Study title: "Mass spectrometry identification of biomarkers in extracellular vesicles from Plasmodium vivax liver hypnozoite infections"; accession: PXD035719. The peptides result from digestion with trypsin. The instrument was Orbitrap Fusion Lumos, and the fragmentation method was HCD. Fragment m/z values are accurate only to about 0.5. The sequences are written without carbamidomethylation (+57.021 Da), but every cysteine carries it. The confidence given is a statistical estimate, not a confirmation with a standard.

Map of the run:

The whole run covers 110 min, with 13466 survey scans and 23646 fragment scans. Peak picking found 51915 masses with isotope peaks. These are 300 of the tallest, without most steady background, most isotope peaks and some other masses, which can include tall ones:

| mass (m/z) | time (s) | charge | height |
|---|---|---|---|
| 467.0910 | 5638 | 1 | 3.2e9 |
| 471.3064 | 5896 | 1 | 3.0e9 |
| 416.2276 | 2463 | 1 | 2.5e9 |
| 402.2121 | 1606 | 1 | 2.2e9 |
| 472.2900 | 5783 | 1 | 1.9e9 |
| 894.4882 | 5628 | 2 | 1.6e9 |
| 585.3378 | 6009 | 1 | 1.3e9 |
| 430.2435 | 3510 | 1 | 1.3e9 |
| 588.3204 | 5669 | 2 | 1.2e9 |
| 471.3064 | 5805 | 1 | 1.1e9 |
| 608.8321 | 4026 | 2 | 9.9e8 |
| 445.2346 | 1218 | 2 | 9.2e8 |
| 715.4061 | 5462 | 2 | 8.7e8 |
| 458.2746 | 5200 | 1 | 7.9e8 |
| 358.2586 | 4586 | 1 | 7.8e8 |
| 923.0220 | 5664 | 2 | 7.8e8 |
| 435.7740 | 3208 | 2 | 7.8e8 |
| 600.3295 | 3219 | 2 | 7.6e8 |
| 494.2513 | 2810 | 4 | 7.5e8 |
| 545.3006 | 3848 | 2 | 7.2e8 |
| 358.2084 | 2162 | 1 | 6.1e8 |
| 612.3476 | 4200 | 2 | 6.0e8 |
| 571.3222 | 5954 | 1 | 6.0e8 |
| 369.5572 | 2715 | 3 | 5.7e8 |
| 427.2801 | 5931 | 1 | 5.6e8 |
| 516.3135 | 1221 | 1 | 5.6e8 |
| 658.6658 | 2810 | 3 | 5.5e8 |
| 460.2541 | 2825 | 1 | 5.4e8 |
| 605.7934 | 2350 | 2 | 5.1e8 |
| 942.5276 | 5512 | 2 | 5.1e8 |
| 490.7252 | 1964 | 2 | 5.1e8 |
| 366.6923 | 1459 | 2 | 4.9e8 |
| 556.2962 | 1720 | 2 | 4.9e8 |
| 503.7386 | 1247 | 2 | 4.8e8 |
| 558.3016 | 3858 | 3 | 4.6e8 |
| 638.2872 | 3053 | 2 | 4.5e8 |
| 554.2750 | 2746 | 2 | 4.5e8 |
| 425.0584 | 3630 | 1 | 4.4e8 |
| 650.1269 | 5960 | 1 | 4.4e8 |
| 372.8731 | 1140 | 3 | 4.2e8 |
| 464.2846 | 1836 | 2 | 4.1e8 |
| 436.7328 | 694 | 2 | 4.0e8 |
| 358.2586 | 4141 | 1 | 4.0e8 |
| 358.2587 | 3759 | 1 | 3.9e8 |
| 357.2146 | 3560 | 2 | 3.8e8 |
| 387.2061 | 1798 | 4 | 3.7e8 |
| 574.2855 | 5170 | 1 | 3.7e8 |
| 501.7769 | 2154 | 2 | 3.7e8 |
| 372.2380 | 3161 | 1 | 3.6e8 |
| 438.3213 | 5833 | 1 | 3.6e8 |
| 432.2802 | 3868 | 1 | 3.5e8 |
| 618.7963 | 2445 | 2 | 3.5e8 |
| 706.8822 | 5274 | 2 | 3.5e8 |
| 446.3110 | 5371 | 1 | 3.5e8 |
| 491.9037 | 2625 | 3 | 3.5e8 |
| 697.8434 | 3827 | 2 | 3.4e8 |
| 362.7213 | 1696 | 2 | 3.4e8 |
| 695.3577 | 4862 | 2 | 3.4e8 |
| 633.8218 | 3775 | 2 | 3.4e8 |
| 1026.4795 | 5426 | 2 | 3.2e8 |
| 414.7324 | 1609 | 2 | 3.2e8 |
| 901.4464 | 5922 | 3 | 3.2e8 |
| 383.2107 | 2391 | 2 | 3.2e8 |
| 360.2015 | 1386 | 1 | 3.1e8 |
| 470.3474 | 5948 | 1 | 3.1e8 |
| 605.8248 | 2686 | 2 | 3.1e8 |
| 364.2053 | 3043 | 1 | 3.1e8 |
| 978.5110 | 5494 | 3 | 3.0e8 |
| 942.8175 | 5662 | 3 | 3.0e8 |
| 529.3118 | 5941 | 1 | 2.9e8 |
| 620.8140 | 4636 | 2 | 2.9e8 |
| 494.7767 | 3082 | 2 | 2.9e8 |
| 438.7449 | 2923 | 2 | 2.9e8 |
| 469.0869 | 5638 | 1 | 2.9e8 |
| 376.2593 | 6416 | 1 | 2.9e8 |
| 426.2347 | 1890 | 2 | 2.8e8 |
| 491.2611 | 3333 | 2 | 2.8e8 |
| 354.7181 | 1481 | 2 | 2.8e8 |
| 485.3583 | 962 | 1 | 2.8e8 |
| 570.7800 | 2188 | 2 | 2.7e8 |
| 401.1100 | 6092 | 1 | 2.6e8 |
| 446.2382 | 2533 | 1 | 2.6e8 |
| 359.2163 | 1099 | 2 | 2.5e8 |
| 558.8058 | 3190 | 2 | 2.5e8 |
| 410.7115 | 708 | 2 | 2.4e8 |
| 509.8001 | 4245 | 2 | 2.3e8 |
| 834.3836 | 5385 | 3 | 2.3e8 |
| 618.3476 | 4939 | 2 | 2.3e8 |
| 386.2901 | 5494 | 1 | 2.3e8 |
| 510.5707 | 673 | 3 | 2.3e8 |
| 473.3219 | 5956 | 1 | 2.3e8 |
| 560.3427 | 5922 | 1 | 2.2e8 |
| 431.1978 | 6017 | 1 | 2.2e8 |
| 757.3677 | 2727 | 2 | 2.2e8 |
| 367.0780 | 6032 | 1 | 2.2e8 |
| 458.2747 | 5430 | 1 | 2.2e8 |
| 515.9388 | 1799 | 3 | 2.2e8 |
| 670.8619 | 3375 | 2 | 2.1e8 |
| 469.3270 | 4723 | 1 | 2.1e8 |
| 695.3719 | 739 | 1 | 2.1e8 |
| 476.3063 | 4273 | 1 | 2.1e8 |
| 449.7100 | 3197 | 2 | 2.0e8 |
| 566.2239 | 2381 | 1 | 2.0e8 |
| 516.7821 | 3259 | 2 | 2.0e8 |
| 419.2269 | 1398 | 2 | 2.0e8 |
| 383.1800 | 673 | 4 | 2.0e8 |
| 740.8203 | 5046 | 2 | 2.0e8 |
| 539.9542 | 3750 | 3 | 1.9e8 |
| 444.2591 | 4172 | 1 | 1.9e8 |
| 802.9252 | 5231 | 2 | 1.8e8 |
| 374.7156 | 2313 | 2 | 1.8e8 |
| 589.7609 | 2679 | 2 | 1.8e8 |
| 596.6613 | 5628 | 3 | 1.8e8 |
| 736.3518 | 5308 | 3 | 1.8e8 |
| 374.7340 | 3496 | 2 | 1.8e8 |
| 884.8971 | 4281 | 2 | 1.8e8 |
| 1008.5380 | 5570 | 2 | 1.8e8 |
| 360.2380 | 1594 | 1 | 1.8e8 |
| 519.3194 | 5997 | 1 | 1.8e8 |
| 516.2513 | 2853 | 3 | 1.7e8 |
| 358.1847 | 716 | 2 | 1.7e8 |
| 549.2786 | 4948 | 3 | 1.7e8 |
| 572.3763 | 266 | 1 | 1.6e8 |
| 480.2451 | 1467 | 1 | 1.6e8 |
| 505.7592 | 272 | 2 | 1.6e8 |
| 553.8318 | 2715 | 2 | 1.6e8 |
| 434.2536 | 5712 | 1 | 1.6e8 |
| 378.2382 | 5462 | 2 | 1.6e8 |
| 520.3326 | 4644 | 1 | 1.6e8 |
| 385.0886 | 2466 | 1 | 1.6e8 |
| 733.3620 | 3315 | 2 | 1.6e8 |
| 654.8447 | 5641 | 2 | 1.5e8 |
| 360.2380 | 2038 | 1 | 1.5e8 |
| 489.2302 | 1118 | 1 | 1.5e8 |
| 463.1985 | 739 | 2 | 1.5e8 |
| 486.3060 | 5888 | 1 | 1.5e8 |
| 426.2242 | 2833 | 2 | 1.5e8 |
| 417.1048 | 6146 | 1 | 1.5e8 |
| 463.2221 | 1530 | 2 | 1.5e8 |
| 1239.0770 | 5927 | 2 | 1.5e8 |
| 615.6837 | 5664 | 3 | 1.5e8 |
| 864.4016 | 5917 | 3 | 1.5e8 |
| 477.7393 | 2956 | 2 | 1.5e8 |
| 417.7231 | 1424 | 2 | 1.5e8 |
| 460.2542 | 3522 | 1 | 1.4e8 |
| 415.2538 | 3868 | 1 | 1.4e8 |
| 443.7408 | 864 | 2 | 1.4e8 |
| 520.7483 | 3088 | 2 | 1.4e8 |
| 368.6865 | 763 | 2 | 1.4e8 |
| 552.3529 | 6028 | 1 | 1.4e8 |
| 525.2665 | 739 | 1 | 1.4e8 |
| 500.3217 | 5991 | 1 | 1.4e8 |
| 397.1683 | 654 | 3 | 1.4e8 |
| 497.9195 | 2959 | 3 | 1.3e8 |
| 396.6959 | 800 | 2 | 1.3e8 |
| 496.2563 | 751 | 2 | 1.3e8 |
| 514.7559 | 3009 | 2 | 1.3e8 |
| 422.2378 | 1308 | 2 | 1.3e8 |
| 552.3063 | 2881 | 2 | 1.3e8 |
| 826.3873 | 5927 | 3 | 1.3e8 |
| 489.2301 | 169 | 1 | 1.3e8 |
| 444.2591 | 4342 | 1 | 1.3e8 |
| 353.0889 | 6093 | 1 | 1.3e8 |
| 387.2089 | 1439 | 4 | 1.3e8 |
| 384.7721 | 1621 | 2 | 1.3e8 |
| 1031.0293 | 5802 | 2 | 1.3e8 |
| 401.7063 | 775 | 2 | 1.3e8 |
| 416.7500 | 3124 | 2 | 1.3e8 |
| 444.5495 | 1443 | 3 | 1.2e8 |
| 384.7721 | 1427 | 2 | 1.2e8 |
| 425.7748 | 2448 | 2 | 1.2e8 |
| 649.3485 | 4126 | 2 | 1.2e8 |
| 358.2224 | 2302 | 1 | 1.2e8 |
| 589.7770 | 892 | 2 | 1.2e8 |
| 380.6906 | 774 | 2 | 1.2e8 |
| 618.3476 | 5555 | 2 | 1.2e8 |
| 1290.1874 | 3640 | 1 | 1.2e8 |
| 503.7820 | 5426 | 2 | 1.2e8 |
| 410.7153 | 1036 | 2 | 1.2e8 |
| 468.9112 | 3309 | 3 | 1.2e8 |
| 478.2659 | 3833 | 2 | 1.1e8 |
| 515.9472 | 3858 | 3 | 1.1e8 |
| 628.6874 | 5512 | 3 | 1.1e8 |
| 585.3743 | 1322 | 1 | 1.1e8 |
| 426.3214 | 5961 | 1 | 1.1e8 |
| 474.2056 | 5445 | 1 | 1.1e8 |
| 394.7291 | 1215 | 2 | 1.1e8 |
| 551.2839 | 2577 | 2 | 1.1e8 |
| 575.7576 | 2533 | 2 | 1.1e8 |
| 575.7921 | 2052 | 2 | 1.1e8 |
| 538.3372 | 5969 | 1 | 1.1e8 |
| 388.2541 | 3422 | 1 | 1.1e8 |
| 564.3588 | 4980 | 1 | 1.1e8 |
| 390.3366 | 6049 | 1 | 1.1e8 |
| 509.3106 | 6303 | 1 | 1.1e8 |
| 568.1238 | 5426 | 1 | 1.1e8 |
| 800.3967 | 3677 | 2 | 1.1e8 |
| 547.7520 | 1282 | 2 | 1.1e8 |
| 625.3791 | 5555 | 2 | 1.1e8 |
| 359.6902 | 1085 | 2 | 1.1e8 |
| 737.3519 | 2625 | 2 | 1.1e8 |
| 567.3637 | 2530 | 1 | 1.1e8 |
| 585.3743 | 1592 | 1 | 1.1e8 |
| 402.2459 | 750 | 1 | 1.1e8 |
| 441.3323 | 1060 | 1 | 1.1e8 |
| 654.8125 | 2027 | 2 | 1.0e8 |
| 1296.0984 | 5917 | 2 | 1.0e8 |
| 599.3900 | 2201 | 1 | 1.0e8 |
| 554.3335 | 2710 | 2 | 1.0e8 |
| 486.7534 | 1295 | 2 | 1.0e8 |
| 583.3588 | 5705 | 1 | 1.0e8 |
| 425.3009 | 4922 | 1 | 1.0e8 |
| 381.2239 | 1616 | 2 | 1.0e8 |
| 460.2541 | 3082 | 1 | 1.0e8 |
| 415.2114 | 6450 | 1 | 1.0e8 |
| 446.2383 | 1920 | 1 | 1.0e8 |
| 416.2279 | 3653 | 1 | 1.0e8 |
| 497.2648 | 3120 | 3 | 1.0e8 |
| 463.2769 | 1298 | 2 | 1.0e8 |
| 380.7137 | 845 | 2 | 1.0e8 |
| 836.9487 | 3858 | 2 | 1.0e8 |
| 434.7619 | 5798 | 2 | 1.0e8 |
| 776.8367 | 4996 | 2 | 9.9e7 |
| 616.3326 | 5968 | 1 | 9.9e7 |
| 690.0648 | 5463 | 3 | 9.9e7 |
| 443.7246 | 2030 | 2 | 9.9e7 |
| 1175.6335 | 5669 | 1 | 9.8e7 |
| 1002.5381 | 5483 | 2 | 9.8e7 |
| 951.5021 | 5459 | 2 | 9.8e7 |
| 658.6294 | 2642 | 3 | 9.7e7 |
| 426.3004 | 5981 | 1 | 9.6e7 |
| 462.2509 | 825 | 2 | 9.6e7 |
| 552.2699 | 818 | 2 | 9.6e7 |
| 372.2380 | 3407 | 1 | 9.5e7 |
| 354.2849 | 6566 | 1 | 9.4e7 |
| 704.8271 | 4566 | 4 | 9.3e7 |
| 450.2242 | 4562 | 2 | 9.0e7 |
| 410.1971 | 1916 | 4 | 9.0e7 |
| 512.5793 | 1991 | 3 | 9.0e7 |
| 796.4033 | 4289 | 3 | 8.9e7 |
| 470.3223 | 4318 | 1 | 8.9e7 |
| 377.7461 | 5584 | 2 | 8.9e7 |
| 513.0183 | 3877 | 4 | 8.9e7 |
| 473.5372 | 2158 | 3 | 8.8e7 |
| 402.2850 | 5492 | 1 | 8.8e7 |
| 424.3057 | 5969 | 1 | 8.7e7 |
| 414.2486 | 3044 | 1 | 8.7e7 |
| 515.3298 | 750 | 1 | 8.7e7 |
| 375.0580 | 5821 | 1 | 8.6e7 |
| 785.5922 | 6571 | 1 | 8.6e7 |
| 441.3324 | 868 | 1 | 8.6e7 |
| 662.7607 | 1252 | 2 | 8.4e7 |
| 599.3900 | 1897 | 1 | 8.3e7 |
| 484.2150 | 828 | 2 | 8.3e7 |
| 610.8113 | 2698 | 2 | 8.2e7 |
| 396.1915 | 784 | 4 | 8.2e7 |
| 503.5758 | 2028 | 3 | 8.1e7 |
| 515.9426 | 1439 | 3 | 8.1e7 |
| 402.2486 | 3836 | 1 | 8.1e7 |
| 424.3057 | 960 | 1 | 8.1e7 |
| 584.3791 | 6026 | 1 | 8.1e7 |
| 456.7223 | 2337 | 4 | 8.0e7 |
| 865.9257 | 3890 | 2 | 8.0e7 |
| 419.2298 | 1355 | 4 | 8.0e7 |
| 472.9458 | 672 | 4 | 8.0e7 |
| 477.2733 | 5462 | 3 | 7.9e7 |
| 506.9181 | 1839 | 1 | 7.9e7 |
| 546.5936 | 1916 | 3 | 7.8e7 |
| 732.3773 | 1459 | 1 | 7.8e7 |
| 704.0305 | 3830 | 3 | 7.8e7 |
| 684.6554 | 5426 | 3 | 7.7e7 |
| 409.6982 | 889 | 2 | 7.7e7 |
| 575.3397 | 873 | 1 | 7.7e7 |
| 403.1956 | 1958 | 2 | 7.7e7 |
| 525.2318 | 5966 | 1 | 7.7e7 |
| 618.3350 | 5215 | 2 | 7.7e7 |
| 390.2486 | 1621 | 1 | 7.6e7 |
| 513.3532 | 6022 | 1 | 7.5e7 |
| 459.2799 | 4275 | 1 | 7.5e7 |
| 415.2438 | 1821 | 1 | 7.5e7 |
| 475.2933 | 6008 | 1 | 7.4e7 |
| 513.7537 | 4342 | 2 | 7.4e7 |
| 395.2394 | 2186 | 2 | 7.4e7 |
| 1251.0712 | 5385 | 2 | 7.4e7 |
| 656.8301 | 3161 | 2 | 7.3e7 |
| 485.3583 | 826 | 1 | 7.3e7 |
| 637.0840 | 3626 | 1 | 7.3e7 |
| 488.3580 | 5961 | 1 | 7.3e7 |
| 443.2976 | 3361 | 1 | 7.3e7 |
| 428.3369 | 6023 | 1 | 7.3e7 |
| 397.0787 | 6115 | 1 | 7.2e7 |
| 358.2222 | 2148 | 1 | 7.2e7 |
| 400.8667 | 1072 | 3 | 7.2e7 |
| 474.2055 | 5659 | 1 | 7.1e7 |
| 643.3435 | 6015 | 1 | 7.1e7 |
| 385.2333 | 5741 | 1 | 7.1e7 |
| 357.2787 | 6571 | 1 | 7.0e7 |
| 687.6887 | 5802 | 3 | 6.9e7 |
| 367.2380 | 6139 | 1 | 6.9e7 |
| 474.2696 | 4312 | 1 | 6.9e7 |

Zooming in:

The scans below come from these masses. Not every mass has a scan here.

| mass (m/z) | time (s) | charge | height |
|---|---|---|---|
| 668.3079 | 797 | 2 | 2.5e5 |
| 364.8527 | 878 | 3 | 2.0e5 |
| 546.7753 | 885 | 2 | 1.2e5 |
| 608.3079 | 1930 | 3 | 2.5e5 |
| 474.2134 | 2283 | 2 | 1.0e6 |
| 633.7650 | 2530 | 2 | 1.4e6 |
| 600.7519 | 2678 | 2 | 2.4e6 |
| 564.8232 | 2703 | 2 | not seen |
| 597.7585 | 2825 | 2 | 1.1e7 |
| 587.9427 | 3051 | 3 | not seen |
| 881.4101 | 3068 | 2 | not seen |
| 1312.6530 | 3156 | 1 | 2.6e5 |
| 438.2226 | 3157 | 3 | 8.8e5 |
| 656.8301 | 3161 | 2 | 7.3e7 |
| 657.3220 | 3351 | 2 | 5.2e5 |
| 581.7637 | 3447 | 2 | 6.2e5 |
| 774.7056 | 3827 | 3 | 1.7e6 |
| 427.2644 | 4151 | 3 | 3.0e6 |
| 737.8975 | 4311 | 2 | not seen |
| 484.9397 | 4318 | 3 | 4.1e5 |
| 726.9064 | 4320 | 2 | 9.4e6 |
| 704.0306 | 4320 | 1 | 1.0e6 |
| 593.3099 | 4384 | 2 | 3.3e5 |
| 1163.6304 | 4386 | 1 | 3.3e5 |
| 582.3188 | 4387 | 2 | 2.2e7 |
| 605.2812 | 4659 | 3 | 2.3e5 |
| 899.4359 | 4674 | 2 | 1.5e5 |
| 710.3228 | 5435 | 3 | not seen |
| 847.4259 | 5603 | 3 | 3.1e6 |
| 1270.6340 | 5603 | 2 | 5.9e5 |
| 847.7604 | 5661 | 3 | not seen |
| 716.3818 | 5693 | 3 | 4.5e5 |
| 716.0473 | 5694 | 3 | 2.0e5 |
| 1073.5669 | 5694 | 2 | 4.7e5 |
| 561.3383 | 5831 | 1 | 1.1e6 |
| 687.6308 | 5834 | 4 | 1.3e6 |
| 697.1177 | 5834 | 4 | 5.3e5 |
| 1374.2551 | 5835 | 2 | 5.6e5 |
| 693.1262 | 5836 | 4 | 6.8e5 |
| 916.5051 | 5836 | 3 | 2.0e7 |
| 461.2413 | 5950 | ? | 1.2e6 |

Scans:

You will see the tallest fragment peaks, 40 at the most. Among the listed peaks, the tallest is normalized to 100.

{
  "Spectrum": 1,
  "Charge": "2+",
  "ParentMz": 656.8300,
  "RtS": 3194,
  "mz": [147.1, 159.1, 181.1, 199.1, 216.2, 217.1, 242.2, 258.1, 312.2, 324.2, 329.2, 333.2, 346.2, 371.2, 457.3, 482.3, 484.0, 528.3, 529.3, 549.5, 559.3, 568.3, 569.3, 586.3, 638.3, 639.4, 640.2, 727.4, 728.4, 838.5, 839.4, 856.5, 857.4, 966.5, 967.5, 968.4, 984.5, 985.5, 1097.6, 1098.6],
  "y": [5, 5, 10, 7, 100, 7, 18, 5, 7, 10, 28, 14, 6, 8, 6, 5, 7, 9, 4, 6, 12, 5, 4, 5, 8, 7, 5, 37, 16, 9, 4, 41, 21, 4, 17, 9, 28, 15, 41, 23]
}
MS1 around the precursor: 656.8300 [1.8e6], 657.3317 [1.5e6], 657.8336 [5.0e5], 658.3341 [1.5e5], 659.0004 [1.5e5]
Annotation:
147.1  y1
159.1  W immonium
199.1  b2-NH3
216.2  b2
312.2  b3-NH3
329.2  b3
333.2  y2
457.3  b4
549.5  y9²⁺
559.3  y4
568.3  b5-H2O
586.3  b5
638.3  y5-H2O
727.4  y6
728.4  y6+i
838.5  y7-H2O
856.5  y7
857.4  y7+i
966.5  y8-H2O
967.5  y8-NH3
968.4  y8-NH3+i
984.5  y8
985.5  y8+i
1097.6  y9
1098.6  y9+i
Candidate: SQLQEAPPEWK (confidence 99%)

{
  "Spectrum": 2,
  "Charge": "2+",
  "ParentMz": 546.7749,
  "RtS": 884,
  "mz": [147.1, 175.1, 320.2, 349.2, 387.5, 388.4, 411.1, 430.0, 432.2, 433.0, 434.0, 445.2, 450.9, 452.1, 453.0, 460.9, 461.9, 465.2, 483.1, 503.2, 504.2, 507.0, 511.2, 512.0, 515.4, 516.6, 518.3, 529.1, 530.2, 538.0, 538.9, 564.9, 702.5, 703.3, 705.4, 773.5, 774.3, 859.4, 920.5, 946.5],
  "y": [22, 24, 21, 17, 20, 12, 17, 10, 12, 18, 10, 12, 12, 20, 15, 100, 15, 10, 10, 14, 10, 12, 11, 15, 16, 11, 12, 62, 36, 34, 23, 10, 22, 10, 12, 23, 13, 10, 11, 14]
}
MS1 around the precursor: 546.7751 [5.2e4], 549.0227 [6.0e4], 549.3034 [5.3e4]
Annotation:
147.1  y1
320.2  b3
387.5  y8²⁺
445.2  y5
460.9  y9²⁺
518.3  y10²⁺
538.0  p-H2O²⁺
702.5  y7
703.3  y7+i
705.4  b7
773.5  y8
774.3  y8+i
859.4  b9
920.5  y9
946.5  b10
Candidate: GDFATRGPGSK (confidence 99%)

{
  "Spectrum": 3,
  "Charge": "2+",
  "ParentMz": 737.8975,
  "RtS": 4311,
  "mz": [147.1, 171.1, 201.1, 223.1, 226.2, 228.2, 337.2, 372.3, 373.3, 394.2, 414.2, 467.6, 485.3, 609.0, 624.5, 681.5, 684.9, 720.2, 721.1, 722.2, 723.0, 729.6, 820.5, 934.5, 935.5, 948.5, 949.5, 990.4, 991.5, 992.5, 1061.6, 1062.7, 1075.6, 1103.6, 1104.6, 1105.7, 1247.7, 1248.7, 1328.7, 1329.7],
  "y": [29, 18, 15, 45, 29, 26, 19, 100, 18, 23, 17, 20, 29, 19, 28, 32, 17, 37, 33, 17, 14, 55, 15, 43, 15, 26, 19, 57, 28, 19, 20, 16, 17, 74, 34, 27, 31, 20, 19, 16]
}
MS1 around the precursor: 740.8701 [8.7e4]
Annotation:
147.1  y1
228.2  b2
372.3  y3
373.3  y3+i
414.2  b4
485.3  y4
624.5  y11²⁺
681.5  y12²⁺
820.5  y7
948.5  y8
949.5  y8+i
990.4  b9
991.5  b9+i
1061.6  y9
1062.7  y9+i
1075.6  a10
1103.6  b10
1104.6  b10+i
1247.7  y11
1248.7  y11+i
1328.7  b12
1329.7  b12+i
Candidate: LNGEIQALELPQK, carrying a sodium ion in place of a proton (+21.982 Da) at an undetermined site (confidence 90%)

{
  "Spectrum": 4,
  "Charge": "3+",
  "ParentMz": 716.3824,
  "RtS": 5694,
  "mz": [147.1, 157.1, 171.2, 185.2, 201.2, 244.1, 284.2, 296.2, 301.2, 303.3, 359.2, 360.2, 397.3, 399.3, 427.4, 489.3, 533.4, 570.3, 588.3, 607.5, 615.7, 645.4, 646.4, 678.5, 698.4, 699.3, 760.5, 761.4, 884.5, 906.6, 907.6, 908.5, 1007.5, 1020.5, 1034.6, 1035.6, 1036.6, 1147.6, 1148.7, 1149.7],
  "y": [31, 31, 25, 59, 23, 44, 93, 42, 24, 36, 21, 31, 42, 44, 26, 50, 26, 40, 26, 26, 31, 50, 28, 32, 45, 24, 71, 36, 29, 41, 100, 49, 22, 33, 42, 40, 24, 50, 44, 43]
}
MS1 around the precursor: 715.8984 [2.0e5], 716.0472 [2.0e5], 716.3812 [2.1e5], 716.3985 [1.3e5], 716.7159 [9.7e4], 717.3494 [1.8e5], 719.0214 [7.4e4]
Annotation:
147.1  y1
201.2  b2
296.2  b3-H2O
360.2  y3
427.4  b4
588.3  y5
645.4  y6
646.4  y6+i
698.4  b7
699.3  b7+i
760.5  y7
761.4  y7+i
884.5  b9
907.6  y8
908.5  y8+i
1020.5  y9
Candidate: VTILVDGGELELFDGEVNVK via the M+1 peak (confidence 98%)

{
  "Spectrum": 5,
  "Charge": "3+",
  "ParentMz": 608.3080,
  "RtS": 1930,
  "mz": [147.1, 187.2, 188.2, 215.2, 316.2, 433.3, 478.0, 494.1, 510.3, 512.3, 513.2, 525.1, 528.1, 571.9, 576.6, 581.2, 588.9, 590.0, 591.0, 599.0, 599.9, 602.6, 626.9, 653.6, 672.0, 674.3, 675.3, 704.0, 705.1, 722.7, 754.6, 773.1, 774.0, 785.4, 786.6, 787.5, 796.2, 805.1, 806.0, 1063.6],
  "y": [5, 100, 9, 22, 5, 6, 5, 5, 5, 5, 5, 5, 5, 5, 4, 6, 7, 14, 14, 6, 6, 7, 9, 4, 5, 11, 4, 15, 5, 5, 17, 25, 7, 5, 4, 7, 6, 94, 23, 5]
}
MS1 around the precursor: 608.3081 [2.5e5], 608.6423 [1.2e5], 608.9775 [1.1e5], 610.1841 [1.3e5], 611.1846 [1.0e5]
Annotation:
147.1  y1
187.2  a2
215.2  b2
316.2  b3
588.9  y10²⁺
653.6  y11²⁺
674.3  y6
675.3  y6+i
704.0  y12²⁺
754.6  y13²⁺
785.4  y7-NH3
805.1  y14²⁺
1063.6  y9
Candidate: TITTTEIM(ox)NKPEETAK (confidence 98%)

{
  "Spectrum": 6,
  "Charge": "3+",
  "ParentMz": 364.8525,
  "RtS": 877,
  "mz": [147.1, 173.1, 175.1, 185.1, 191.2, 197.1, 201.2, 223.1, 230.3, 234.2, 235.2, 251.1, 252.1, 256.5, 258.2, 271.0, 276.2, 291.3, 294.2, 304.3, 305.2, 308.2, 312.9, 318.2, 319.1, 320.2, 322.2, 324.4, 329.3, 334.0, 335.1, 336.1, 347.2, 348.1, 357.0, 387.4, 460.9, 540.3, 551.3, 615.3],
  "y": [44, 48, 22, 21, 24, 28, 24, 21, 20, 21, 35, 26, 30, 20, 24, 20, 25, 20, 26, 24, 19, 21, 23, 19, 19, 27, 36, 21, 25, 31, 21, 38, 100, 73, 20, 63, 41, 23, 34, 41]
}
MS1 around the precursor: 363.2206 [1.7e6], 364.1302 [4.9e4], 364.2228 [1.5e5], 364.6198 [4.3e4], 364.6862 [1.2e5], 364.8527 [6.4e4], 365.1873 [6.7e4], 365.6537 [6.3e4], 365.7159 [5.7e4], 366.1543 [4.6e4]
Same neutral mass as scan 2, at another charge and at about the same time. The peaks in common include scan 2's b3, y1, y8²⁺ and y9²⁺.
Annotation:
147.1  y1
173.1  b2
223.1  y5²⁺
234.2  y2
235.2  y7³⁺
291.3  y3
320.2  b3
387.4  y8²⁺
460.9  y9²⁺
Candidate: GDFATRGPGSK (confidence 98%)

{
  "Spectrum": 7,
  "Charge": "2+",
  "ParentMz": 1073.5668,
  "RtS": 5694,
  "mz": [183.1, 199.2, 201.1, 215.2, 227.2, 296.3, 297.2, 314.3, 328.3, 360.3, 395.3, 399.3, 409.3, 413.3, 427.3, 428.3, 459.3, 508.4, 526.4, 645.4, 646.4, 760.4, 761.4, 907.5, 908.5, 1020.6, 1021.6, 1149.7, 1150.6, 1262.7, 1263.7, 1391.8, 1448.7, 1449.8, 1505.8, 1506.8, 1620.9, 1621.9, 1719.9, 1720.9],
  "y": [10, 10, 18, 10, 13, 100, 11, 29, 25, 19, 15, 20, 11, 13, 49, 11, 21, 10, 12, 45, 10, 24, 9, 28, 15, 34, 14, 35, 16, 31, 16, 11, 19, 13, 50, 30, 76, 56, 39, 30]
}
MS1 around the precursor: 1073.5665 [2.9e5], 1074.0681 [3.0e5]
Annotation:
183.1  b2-H2O
201.1  b2
296.3  b3-H2O
314.3  b3
360.3  y3
399.3  a4
409.3  b4-H2O
427.3  b4
428.3  b4+i
459.3  y4
508.4  b5-H2O
526.4  b5
645.4  y6
646.4  y6+i
760.4  y7
761.4  y7+i
907.5  y8
908.5  y8+i
1020.6  y9
1021.6  y9+i
1149.7  y10
1150.6  y10+i
1262.7  y11
1263.7  y11+i
1391.8  y12
1448.7  y13
1449.8  y13+i
1505.8  y14
1506.8  y14+i
1620.9  y15
1621.9  y15+i
1719.9  y16
1720.9  y16+i
Candidate: VTILVDGGELELFDGEVNVK (confidence 99%)

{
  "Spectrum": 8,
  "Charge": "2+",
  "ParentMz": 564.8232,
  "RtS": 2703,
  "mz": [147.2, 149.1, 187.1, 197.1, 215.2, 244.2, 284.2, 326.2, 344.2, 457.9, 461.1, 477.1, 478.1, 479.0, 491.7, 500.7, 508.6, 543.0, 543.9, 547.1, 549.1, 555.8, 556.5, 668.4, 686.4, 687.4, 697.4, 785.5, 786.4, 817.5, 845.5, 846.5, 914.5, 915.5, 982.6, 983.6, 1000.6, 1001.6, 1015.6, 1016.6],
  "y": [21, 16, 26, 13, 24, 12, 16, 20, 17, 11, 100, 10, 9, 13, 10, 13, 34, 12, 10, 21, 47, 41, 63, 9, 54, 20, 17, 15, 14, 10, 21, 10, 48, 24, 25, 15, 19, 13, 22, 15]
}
Annotation: nothing assigned
Candidate: unassigned

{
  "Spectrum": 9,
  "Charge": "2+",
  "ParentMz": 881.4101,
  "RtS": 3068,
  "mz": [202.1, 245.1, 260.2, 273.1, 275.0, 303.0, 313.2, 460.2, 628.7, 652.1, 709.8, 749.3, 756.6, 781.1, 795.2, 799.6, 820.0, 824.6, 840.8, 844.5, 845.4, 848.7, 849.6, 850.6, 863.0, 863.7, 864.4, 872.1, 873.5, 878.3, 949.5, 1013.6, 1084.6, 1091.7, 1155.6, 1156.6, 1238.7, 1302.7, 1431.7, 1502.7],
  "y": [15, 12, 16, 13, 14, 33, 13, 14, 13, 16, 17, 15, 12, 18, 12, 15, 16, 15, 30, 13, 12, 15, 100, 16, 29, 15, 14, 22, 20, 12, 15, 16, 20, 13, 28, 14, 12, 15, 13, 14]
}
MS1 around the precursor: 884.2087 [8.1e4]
Annotation:
202.1  b2
260.2  y2
303.0  a3
313.2  b3-H2O
460.2  b4
652.1  y11²⁺
749.3  b7
781.1  y13²⁺
824.6  y14²⁺
949.5  b9-H2O
1013.6  y8
1084.6  y9
1155.6  y10
1156.6  y10+i
1302.7  y11
1431.7  y12
1502.7  b13
Candidate: NSEEFAAAM(ox)SRYELK (confidence 99%)

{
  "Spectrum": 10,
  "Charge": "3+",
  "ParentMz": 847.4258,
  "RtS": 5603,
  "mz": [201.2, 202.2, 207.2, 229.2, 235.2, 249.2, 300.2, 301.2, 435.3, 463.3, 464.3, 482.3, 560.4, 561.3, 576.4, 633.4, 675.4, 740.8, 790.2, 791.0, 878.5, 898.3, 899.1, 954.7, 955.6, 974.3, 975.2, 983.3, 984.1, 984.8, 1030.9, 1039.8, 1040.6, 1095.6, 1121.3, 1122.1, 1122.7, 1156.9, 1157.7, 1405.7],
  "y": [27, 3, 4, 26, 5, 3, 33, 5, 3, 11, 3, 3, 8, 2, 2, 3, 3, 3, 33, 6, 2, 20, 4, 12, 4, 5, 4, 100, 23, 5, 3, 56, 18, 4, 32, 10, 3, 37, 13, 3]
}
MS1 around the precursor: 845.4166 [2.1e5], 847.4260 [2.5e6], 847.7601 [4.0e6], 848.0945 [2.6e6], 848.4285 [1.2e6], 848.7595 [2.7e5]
Annotation:
201.2  a2
229.2  b2
300.2  b3
435.3  a4
463.3  b4
464.3  b4+i
560.4  y5
561.3  y5+i
576.4  b5
633.4  b6
675.4  y6
740.8  y13²⁺
790.2  y14²⁺
898.3  y16²⁺
954.7  y17²⁺
974.3  y18-H2O²⁺
983.3  y18²⁺
1039.8  y19²⁺
1095.6  y10
1121.3  y20²⁺
1156.9  y21²⁺
Candidate: DIAYLGITDVRVEGSFEDLTGNR (confidence 99%)

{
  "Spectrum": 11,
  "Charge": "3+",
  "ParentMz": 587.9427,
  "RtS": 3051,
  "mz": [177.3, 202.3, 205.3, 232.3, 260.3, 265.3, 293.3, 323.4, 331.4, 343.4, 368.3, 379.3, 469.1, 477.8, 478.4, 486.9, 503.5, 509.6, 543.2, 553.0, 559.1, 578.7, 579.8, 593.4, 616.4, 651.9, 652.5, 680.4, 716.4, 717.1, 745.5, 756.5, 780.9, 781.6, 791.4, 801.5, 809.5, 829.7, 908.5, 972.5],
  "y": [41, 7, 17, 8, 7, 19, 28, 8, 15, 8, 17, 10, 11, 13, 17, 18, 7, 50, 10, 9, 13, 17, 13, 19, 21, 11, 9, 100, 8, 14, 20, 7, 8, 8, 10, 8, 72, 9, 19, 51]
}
Same neutral mass as scan 9, at another charge and at about the same time. Shared peaks include scan 9's b2, y2, y11²⁺ and y13²⁺.
Annotation:
202.3  b2
260.3  y2
543.2  y9²⁺
578.7  y10²⁺
651.9  y11²⁺
716.4  y12²⁺
780.9  y13²⁺
Candidate: NSEEFAAAM(ox)SRYELK (confidence 90%)

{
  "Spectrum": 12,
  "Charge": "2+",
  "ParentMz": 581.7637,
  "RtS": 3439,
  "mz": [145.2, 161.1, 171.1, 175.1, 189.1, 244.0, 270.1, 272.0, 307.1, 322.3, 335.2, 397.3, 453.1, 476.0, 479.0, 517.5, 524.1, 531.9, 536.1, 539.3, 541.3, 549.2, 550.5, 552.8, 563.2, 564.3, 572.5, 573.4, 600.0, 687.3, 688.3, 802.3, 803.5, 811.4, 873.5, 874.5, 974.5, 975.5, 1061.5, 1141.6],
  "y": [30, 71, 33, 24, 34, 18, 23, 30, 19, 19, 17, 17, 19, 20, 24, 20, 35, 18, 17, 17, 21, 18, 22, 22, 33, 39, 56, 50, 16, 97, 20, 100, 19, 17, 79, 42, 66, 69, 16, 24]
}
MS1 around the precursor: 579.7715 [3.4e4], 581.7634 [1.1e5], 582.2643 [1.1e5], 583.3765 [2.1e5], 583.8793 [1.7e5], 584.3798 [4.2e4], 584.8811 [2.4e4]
Annotation:
161.1  a2
171.1  b2-H2O
175.1  y1
189.1  b2
272.0  b3-H2O
322.3  y2
453.1  y3
476.0  b5
524.1  y4
572.5  p-H2O²⁺
687.3  y5
688.3  y5+i
802.3  y6
803.5  y6+i
873.5  y7
874.5  y7+i
974.5  y8
1061.5  y9
Candidate: TSTADYAMFR (confidence 99%)

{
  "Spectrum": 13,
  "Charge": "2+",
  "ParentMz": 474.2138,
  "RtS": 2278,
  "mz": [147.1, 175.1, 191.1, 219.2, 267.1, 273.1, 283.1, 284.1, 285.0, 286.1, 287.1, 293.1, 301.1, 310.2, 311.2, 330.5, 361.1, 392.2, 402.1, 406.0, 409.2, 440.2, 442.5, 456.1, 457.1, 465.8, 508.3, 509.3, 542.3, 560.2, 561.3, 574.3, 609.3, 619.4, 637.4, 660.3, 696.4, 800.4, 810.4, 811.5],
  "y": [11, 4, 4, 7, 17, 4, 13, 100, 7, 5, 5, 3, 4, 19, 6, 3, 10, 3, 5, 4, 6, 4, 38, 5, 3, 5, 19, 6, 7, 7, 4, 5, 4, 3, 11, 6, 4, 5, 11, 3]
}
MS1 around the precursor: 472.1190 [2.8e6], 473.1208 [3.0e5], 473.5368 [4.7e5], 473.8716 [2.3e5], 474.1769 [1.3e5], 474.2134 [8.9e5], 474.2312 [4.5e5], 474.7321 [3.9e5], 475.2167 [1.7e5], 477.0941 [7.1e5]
Annotation:
147.1  y1
283.1  a2
310.2  y2
311.2  b2
392.2  y3-NH3
409.2  y3
440.2  b3
508.3  y4
509.3  y4+i
619.4  y5-H2O
637.4  y5
800.4  y6
Candidate: M(ox)YEVVYQ (confidence 99%)

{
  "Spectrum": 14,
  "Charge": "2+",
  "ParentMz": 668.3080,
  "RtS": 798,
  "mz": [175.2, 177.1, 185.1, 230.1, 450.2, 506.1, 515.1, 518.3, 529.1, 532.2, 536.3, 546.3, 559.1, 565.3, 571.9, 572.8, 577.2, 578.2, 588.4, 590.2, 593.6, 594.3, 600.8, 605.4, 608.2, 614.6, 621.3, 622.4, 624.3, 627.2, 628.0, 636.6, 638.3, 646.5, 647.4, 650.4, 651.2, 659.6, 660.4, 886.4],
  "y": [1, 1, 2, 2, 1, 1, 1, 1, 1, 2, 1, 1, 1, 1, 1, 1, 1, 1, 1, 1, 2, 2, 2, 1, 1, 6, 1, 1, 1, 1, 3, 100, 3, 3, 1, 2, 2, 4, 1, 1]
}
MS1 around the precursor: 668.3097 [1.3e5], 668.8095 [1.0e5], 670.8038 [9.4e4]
Annotation: nothing assigned
Candidate: no peptide assigned

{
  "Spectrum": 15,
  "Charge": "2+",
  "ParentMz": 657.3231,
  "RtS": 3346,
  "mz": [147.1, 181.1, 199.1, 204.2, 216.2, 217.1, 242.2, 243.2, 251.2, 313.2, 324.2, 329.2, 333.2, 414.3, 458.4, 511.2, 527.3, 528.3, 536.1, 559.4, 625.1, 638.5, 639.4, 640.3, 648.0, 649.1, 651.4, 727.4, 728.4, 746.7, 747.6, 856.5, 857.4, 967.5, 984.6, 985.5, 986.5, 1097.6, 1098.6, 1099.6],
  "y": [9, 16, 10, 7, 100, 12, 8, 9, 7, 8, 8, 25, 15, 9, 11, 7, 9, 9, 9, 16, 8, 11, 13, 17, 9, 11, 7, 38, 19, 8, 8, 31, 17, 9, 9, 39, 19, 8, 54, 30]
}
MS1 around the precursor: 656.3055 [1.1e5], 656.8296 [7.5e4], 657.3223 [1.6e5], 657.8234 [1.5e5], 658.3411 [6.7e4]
Against scan 1, the neutral mass is about 0.99 Da heavier. Recurring here: scan 1's b2, b3, y1, y2, y4, y6 and y7.
Annotation:
147.1  y1
199.1  b2-NH3
216.2  b2
329.2  b3
333.2  y2
458.4  b4
559.4  y4
639.4  y5-NH3
640.3  b6-H2O
727.4  y6
728.4  y6+i
856.5  y7
857.4  y7+i
967.5  y8-H2O
985.5  y8
986.5  y8+i
1098.6  y9
1099.6  y9+i
Candidate: SQLQ(deam)EAPPEWK (confidence 98%)

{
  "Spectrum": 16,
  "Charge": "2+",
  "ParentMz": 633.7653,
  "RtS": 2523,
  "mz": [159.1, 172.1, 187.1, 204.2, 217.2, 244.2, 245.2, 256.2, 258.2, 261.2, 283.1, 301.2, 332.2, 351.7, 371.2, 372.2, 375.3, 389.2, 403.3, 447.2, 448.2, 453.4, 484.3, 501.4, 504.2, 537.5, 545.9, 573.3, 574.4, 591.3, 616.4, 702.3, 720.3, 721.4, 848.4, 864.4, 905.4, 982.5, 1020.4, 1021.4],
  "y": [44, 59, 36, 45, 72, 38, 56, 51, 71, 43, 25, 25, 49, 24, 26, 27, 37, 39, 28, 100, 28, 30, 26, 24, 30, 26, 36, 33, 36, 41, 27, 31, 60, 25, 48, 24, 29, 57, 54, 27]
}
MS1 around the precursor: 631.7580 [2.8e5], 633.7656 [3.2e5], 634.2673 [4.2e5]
Annotation:
159.1  b2
204.2  y2
256.2  b3
261.2  y3
371.2  y4-H2O
372.2  y4-NH3
375.3  a4
389.2  y4
403.3  b4
864.4  y9
Candidate: SAPFSDGSEQGNA (confidence 99%)

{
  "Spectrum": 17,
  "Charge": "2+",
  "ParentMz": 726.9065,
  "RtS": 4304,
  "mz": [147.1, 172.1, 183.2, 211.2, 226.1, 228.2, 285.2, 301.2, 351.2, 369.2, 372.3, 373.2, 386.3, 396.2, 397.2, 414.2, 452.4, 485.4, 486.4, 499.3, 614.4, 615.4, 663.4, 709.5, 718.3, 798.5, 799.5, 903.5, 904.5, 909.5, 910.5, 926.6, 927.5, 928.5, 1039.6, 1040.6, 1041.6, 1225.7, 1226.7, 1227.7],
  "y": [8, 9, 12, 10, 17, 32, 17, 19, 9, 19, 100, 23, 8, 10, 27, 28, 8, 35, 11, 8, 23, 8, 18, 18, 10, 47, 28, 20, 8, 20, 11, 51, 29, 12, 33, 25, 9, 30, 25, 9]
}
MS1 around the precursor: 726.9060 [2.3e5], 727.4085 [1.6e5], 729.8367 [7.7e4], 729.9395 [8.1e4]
Compared with scan 3, the neutral mass is about 21.98 Da lighter. The peaks in common include that scan's b2, b4, y1, y3 and y4. Shifted by that mass: that scan's y7 to 798.5, y8 to 926.6, y9 to 1039.6, y11 to 1225.7.
Annotation:
147.1  y1
211.2  b2-NH3
228.2  b2
285.2  b3
372.3  y3
373.2  y3+i
386.3  a4
396.2  b4-H2O
397.2  b4-NH3
414.2  b4
485.4  y4
486.4  y4+i
499.3  a5
614.4  y5
615.4  y5+i
709.5  y6-H2O
798.5  y7
799.5  y7+i
909.5  y8-NH3
910.5  y8-NH3+i
926.6  y8
927.5  y8+i
1039.6  y9
1040.6  y9+i
1225.7  y11
1226.7  y11+i
Candidate: LNGEIQALELPQK (confidence 99%)

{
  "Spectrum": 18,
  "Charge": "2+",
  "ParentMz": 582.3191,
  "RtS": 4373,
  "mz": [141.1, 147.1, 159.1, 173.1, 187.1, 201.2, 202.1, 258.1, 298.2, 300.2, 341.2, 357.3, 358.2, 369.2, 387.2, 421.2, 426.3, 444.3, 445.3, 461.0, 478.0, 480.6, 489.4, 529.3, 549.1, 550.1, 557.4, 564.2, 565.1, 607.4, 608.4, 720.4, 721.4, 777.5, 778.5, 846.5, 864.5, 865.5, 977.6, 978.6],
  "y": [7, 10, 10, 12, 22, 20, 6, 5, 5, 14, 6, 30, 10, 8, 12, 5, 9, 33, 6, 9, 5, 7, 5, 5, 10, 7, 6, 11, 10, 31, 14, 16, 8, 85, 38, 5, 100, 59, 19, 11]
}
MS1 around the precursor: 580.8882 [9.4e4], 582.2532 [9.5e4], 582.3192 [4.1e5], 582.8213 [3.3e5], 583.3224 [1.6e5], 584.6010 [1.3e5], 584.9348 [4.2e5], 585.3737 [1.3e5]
Annotation:
147.1  y1
159.1  a2
187.1  b2
300.2  b3
357.3  y3
358.2  y3+i
369.2  b4-H2O
387.2  b4
426.3  y4-H2O or b5-H2O
444.3  y4
445.3  y4+i
489.4  y9²⁺
529.3  a6
557.4  b6
607.4  y5
608.4  y5+i
720.4  y6 or b7
777.5  y7
778.5  y7+i
846.5  y8-H2O
864.5  y8
865.5  y8+i
977.6  y9
978.6  y9+i
Candidate: ADLSGLYSPIK (confidence 99%)

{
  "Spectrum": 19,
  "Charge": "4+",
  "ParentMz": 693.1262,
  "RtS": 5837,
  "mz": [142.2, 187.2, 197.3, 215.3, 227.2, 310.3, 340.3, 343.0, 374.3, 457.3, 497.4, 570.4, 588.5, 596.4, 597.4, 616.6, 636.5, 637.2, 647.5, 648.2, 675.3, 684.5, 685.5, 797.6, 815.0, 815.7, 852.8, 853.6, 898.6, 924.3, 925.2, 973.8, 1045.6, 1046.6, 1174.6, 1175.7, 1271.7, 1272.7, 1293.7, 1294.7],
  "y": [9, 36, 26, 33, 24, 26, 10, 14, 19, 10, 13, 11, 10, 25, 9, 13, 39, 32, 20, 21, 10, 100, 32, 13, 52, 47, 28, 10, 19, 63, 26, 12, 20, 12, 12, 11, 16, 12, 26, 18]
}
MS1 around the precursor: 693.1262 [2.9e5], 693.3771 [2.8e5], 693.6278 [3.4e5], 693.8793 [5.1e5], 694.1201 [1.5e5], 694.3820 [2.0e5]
Annotation:
187.2  a2
197.3  b2-H2O
215.3  b2
310.3  b3-H2O
343.0  y6²⁺
374.3  y3
570.4  y5-NH3
636.5  y11²⁺
684.5  y6
685.5  y6+i
797.6  y7
815.0  y21³⁺
852.8  y22³⁺
898.6  y8
924.3  y16²⁺
973.8  y17²⁺
1045.6  y9
1046.6  y9+i
1174.6  y10
1175.7  y10+i
1271.7  y11
1272.7  y11+i
Candidate: LTLPDFHVPEITIPEFTIPNVNLK with a sodium ion in place of a proton (+21.982 Da); the site is not settled (confidence 40%)

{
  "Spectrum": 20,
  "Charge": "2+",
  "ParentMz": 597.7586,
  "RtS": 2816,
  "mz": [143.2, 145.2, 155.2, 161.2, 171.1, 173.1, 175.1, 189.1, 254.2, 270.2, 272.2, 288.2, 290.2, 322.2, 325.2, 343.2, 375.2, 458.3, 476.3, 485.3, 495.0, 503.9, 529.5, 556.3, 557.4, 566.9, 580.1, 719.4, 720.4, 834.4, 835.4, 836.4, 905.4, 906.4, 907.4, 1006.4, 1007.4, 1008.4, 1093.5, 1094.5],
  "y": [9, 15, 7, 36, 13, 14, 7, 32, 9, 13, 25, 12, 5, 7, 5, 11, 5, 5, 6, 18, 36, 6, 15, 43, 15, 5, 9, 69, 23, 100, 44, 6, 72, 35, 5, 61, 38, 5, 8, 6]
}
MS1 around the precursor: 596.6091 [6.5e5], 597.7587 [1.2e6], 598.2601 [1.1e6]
Against scan 12, the neutral mass is about 31.99 Da heavier. Shared peaks include that scan's b2, b5, y1 and y2. Shifted by that mass: that scan's y3 to 485.3, y4 to 556.3, y5 to 719.4, y6 to 834.4, y7 to 905.4.
Annotation:
161.2  a2
171.1  b2-H2O
175.1  y1
189.1  b2
272.2  b3-H2O
290.2  b3
322.2  y2
343.2  b4-H2O
458.3  b5-H2O
476.3  b5
485.3  y3
495.0  y8-H2O²⁺
503.9  y8²⁺
556.3  y4
557.4  y4+i
719.4  y5
720.4  y5+i
834.4  y6
835.4  y6+i
905.4  y7
906.4  y7+i
1006.4  y8
1007.4  y8+i
1093.5  y9
1094.5  y9+i
Candidate: TSTADYAM(diox)FR (confidence 90%)

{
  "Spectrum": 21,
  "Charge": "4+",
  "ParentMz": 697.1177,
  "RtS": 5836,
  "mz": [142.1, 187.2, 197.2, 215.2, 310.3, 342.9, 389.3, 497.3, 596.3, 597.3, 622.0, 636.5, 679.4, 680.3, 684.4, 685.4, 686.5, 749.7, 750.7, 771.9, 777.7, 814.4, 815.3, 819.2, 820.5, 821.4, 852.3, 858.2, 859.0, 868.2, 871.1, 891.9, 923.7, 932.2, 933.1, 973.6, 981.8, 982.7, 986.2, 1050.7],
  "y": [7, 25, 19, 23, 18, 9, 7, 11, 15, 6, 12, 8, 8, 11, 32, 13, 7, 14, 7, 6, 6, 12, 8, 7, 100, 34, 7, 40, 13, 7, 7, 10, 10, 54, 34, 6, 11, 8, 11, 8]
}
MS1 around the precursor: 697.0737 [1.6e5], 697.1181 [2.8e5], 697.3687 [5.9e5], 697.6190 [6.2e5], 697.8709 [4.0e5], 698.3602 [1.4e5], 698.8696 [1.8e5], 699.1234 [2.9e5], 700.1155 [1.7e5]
Annotation:
187.2  a2
197.2  b2-H2O
215.2  b2
310.3  b3-H2O
342.9  y6²⁺
636.5  y11²⁺
684.4  y6
685.4  y6+i
820.5  y21³⁺
858.2  y22³⁺
871.1  b15²⁺
891.9  y23³⁺
932.2  y16²⁺
981.8  y17²⁺
986.2  b17-H2O²⁺
Candidate: LTLPDFHVPEITIPEFTIPNVNLK plus a calcium ion in place of two protons (+37.947 Da), site not determined (confidence 40%)

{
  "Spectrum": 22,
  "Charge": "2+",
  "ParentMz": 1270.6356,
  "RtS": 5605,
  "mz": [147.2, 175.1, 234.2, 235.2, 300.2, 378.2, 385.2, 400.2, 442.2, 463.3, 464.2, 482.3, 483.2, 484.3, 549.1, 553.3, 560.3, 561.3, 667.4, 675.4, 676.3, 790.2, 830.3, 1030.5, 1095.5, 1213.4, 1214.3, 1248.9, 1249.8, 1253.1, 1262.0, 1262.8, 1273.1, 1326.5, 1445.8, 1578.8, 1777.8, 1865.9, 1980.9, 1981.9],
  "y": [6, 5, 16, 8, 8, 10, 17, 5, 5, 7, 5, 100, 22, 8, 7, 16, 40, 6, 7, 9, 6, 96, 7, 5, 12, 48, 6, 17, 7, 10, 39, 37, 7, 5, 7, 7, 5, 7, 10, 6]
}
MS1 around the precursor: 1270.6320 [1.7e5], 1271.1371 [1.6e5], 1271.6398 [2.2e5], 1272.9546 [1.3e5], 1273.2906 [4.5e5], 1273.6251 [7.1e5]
The same neutral mass as scan 10, in a different charge state and at about the same time. The peaks in common include scan 10's b3, b4, y5, y6, y10 and y14²⁺.
Annotation:
175.1  y1
300.2  b3
463.3  b4
560.3  y5
561.3  y5+i
675.4  y6
790.2  y14²⁺
1030.5  y19-H2O²⁺
1095.5  y10
1213.4  y22²⁺
1262.0  p-H2O²⁺
1445.8  b13
1578.8  y14
1777.8  y16-NH3
1865.9  b17
1980.9  b18
1981.9  b18+i
Candidate: DIAYLGITDVRVEGSFEDLTGNR (confidence 90%)

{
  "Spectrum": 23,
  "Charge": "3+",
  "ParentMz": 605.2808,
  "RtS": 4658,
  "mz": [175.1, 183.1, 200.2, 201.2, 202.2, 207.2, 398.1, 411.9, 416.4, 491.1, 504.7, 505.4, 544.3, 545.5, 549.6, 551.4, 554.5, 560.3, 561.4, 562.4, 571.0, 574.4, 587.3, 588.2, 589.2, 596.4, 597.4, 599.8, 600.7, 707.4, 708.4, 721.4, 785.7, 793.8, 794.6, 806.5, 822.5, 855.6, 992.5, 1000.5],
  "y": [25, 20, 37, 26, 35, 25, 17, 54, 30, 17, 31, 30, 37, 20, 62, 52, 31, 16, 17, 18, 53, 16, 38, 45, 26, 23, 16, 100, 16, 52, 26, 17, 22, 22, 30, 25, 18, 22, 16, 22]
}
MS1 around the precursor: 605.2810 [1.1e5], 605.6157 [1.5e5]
Annotation: nothing assigned
Candidate: no reliable match

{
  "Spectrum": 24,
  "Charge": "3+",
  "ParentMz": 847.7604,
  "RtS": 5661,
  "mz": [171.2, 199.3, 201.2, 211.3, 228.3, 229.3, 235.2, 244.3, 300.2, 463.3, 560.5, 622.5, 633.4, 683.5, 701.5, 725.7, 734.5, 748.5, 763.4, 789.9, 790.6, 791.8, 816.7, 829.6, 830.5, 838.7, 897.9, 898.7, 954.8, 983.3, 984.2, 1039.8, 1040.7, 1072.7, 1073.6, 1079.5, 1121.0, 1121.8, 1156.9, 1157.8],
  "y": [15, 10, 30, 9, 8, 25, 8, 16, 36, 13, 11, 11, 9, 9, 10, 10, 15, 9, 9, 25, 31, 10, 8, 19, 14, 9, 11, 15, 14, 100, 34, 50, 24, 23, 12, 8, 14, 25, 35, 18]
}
Annotation:
201.2  a2
211.3  b2-H2O
229.3  b2
300.2  b3
463.3  b4
560.5  y5
633.4  b6
789.9  y14²⁺
829.6  b8-H2O
838.7  y15-H2O²⁺
897.9  y16²⁺
954.8  y17²⁺
983.3  y18²⁺
1039.8  y19²⁺
1121.0  y20²⁺
1156.9  y21²⁺
Candidate: DIAYLGITDVRVEGSFEDLTGNR via the M+1 peak (confidence 90%)

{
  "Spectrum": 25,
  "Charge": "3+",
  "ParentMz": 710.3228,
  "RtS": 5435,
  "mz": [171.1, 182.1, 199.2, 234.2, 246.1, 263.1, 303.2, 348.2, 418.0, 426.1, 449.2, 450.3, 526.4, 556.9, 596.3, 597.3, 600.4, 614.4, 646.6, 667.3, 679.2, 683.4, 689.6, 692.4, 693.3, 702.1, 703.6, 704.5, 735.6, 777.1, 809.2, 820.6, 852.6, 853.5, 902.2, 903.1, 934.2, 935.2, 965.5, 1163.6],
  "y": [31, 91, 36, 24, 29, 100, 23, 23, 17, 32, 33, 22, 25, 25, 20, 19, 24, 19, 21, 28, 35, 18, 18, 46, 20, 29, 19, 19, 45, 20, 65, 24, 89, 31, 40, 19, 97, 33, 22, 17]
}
Annotation:
234.2  y2
246.1  b2-NH3
263.1  b2
348.2  y3
426.1  b3
449.2  y4
556.9  y10²⁺
596.3  y5
614.4  y11²⁺
667.3  y6
679.2  y12²⁺
735.6  y13²⁺
809.2  y14²⁺
852.6  y15²⁺
902.2  b7
903.1  b7+i
934.2  y16²⁺
965.5  y9
Candidate: DM(ox)YSFLEDM(ox)GLKAFTNSK (confidence 99%)

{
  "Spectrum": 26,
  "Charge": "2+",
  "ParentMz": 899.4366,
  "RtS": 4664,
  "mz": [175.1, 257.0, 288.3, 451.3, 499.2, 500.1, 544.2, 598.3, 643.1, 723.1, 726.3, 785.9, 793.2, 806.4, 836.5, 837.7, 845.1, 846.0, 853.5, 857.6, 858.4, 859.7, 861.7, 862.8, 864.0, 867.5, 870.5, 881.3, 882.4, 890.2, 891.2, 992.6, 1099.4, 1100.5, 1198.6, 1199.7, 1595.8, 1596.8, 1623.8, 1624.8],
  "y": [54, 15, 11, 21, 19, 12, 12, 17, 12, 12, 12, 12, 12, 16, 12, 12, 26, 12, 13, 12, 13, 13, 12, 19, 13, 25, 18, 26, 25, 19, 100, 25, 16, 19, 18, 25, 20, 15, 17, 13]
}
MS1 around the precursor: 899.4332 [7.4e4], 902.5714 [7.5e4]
Annotation:
175.1  y1
288.3  y2
544.2  y5
785.9  y13²⁺
806.4  y7
992.6  y8
1595.8  a14
1623.8  b14
1624.8  b14+i
Candidate: NLQNNAEWVYQGAIR, carrying a sodium ion in place of a proton (+21.982 Da) at an undetermined site (confidence 40%)

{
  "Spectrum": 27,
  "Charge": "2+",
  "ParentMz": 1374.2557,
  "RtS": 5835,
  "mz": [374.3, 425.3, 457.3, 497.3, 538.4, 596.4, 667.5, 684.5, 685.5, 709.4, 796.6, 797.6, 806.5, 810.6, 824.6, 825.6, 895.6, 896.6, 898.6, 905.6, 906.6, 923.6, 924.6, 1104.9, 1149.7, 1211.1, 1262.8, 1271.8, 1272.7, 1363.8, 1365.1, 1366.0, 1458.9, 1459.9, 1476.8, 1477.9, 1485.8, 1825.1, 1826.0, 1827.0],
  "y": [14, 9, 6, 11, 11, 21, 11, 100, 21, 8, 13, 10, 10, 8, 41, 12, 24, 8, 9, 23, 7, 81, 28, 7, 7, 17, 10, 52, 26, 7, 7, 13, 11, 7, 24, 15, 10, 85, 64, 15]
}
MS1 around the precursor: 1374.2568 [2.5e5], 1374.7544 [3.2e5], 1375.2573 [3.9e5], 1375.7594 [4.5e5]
Annotation:
374.3  y3
425.3  b4
667.5  y6-NH3
684.5  y6
685.5  y6+i
796.6  a7
797.6  y7
806.5  b7-H2O
824.6  b7
825.6  b7+i
895.6  a8
898.6  y8
905.6  b8-H2O
923.6  b8
924.6  b8+i
1104.9  y19²⁺
1149.7  b10
1211.1  y21²⁺
1262.8  b11
1271.8  y11
1272.7  y11+i
1363.8  b12
1458.9  b13-H2O
1476.8  b13
1477.9  b13+i
1485.8  y13
1825.1  y16
1826.0  y16+i
Candidate: LTLPDFHVPEITIPEFTIPNVNLK (confidence 99%)

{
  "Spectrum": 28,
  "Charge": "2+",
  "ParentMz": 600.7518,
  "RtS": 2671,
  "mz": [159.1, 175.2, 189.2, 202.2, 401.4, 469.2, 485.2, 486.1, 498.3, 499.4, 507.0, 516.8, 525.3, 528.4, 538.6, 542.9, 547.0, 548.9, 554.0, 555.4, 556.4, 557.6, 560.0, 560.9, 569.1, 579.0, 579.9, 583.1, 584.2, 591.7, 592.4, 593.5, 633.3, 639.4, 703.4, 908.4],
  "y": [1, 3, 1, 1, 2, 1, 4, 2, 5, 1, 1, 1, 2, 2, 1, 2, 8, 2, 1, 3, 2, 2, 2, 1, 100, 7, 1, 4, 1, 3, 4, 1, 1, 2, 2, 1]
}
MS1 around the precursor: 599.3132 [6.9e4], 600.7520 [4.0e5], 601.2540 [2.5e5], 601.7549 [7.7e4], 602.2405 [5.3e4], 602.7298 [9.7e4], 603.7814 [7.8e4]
Annotation:
175.2  y1
498.3  b5
499.4  b5+i
591.7  p-H2O²⁺
703.4  y5
Candidate: TSTADYAM(ox)FR with a sodium ion in place of a proton (+21.982 Da) (unlocalised) (confidence 40%)

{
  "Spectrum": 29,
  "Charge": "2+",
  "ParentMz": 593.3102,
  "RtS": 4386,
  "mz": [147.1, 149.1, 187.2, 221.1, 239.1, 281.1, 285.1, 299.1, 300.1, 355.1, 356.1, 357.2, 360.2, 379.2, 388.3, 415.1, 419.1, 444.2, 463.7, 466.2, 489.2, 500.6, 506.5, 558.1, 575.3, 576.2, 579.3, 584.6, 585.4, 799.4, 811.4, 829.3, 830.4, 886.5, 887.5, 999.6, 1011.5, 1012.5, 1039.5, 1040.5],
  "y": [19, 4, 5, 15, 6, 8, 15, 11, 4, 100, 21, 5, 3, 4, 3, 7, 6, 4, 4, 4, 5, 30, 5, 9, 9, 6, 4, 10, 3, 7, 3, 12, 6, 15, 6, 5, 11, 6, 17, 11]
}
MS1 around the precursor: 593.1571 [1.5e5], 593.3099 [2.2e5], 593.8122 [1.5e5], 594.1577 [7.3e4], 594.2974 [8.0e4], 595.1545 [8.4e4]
Annotation: nothing assigned
Candidate: no confident match

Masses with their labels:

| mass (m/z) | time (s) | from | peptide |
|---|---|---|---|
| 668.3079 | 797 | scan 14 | unlabelled |
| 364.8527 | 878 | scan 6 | GDFATRGPGSK |
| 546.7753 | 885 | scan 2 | GDFATRGPGSK |
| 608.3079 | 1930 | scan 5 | TITTTEIM(ox)NKPEETAK |
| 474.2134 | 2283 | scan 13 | M(ox)YEVVYQ |
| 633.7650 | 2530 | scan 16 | SAPFSDGSEQGNA |
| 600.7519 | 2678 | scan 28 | TSTADYAM(ox)FR, carrying a sodium ion in place of a proton (+21.982 Da) at an undetermined site (only a guess) |
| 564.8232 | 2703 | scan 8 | unlabelled |
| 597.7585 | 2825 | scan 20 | TSTADYAM(diox)FR |
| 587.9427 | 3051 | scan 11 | NSEEFAAAM(ox)SRYELK |
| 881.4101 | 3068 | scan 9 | NSEEFAAAM(ox)SRYELK |
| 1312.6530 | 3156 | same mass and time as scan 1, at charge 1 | SQLQEAPPEWK |
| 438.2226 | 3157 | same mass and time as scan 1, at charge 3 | SQLQEAPPEWK |
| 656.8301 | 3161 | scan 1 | SQLQEAPPEWK |
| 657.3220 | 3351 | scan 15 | SQLQ(deam)EAPPEWK |
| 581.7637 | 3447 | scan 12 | TSTADYAMFR |
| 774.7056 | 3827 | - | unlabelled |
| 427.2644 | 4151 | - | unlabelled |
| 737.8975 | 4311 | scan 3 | LNGEIQALELPQK and a sodium ion in place of a proton (+21.982 Da), position not fixed by the fragments |
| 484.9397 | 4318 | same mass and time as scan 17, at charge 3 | LNGEIQALELPQK |
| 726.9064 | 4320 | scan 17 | LNGEIQALELPQK |
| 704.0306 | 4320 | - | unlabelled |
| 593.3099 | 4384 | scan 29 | unlabelled |
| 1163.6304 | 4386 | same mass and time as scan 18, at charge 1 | ADLSGLYSPIK |
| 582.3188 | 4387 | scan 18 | ADLSGLYSPIK |
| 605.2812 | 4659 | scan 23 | unlabelled |
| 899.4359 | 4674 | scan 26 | NLQNNAEWVYQGAIR and a sodium ion in place of a proton (+21.982 Da), position not fixed by the fragments (only a guess) |
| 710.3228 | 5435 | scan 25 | DM(ox)YSFLEDM(ox)GLKAFTNSK |
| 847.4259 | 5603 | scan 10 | DIAYLGITDVRVEGSFEDLTGNR |
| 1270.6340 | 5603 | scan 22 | DIAYLGITDVRVEGSFEDLTGNR |
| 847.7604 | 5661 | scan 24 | DIAYLGITDVRVEGSFEDLTGNR via the M+1 peak |
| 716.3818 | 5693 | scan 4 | VTILVDGGELELFDGEVNVK via the M+1 peak |
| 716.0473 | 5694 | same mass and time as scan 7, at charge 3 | VTILVDGGELELFDGEVNVK |
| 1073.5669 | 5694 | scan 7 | VTILVDGGELELFDGEVNVK |
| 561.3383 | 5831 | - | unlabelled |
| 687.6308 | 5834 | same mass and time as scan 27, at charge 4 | LTLPDFHVPEITIPEFTIPNVNLK |
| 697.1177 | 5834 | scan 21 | LTLPDFHVPEITIPEFTIPNVNLK + a calcium ion in place of two protons (+37.947 Da) (site open) (only a guess) |
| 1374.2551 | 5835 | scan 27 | LTLPDFHVPEITIPEFTIPNVNLK |
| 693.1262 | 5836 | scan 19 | LTLPDFHVPEITIPEFTIPNVNLK and a sodium ion in place of a proton (+21.982 Da), position not fixed by the fragments (only a guess) |
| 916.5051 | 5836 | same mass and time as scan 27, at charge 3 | LTLPDFHVPEITIPEFTIPNVNLK |
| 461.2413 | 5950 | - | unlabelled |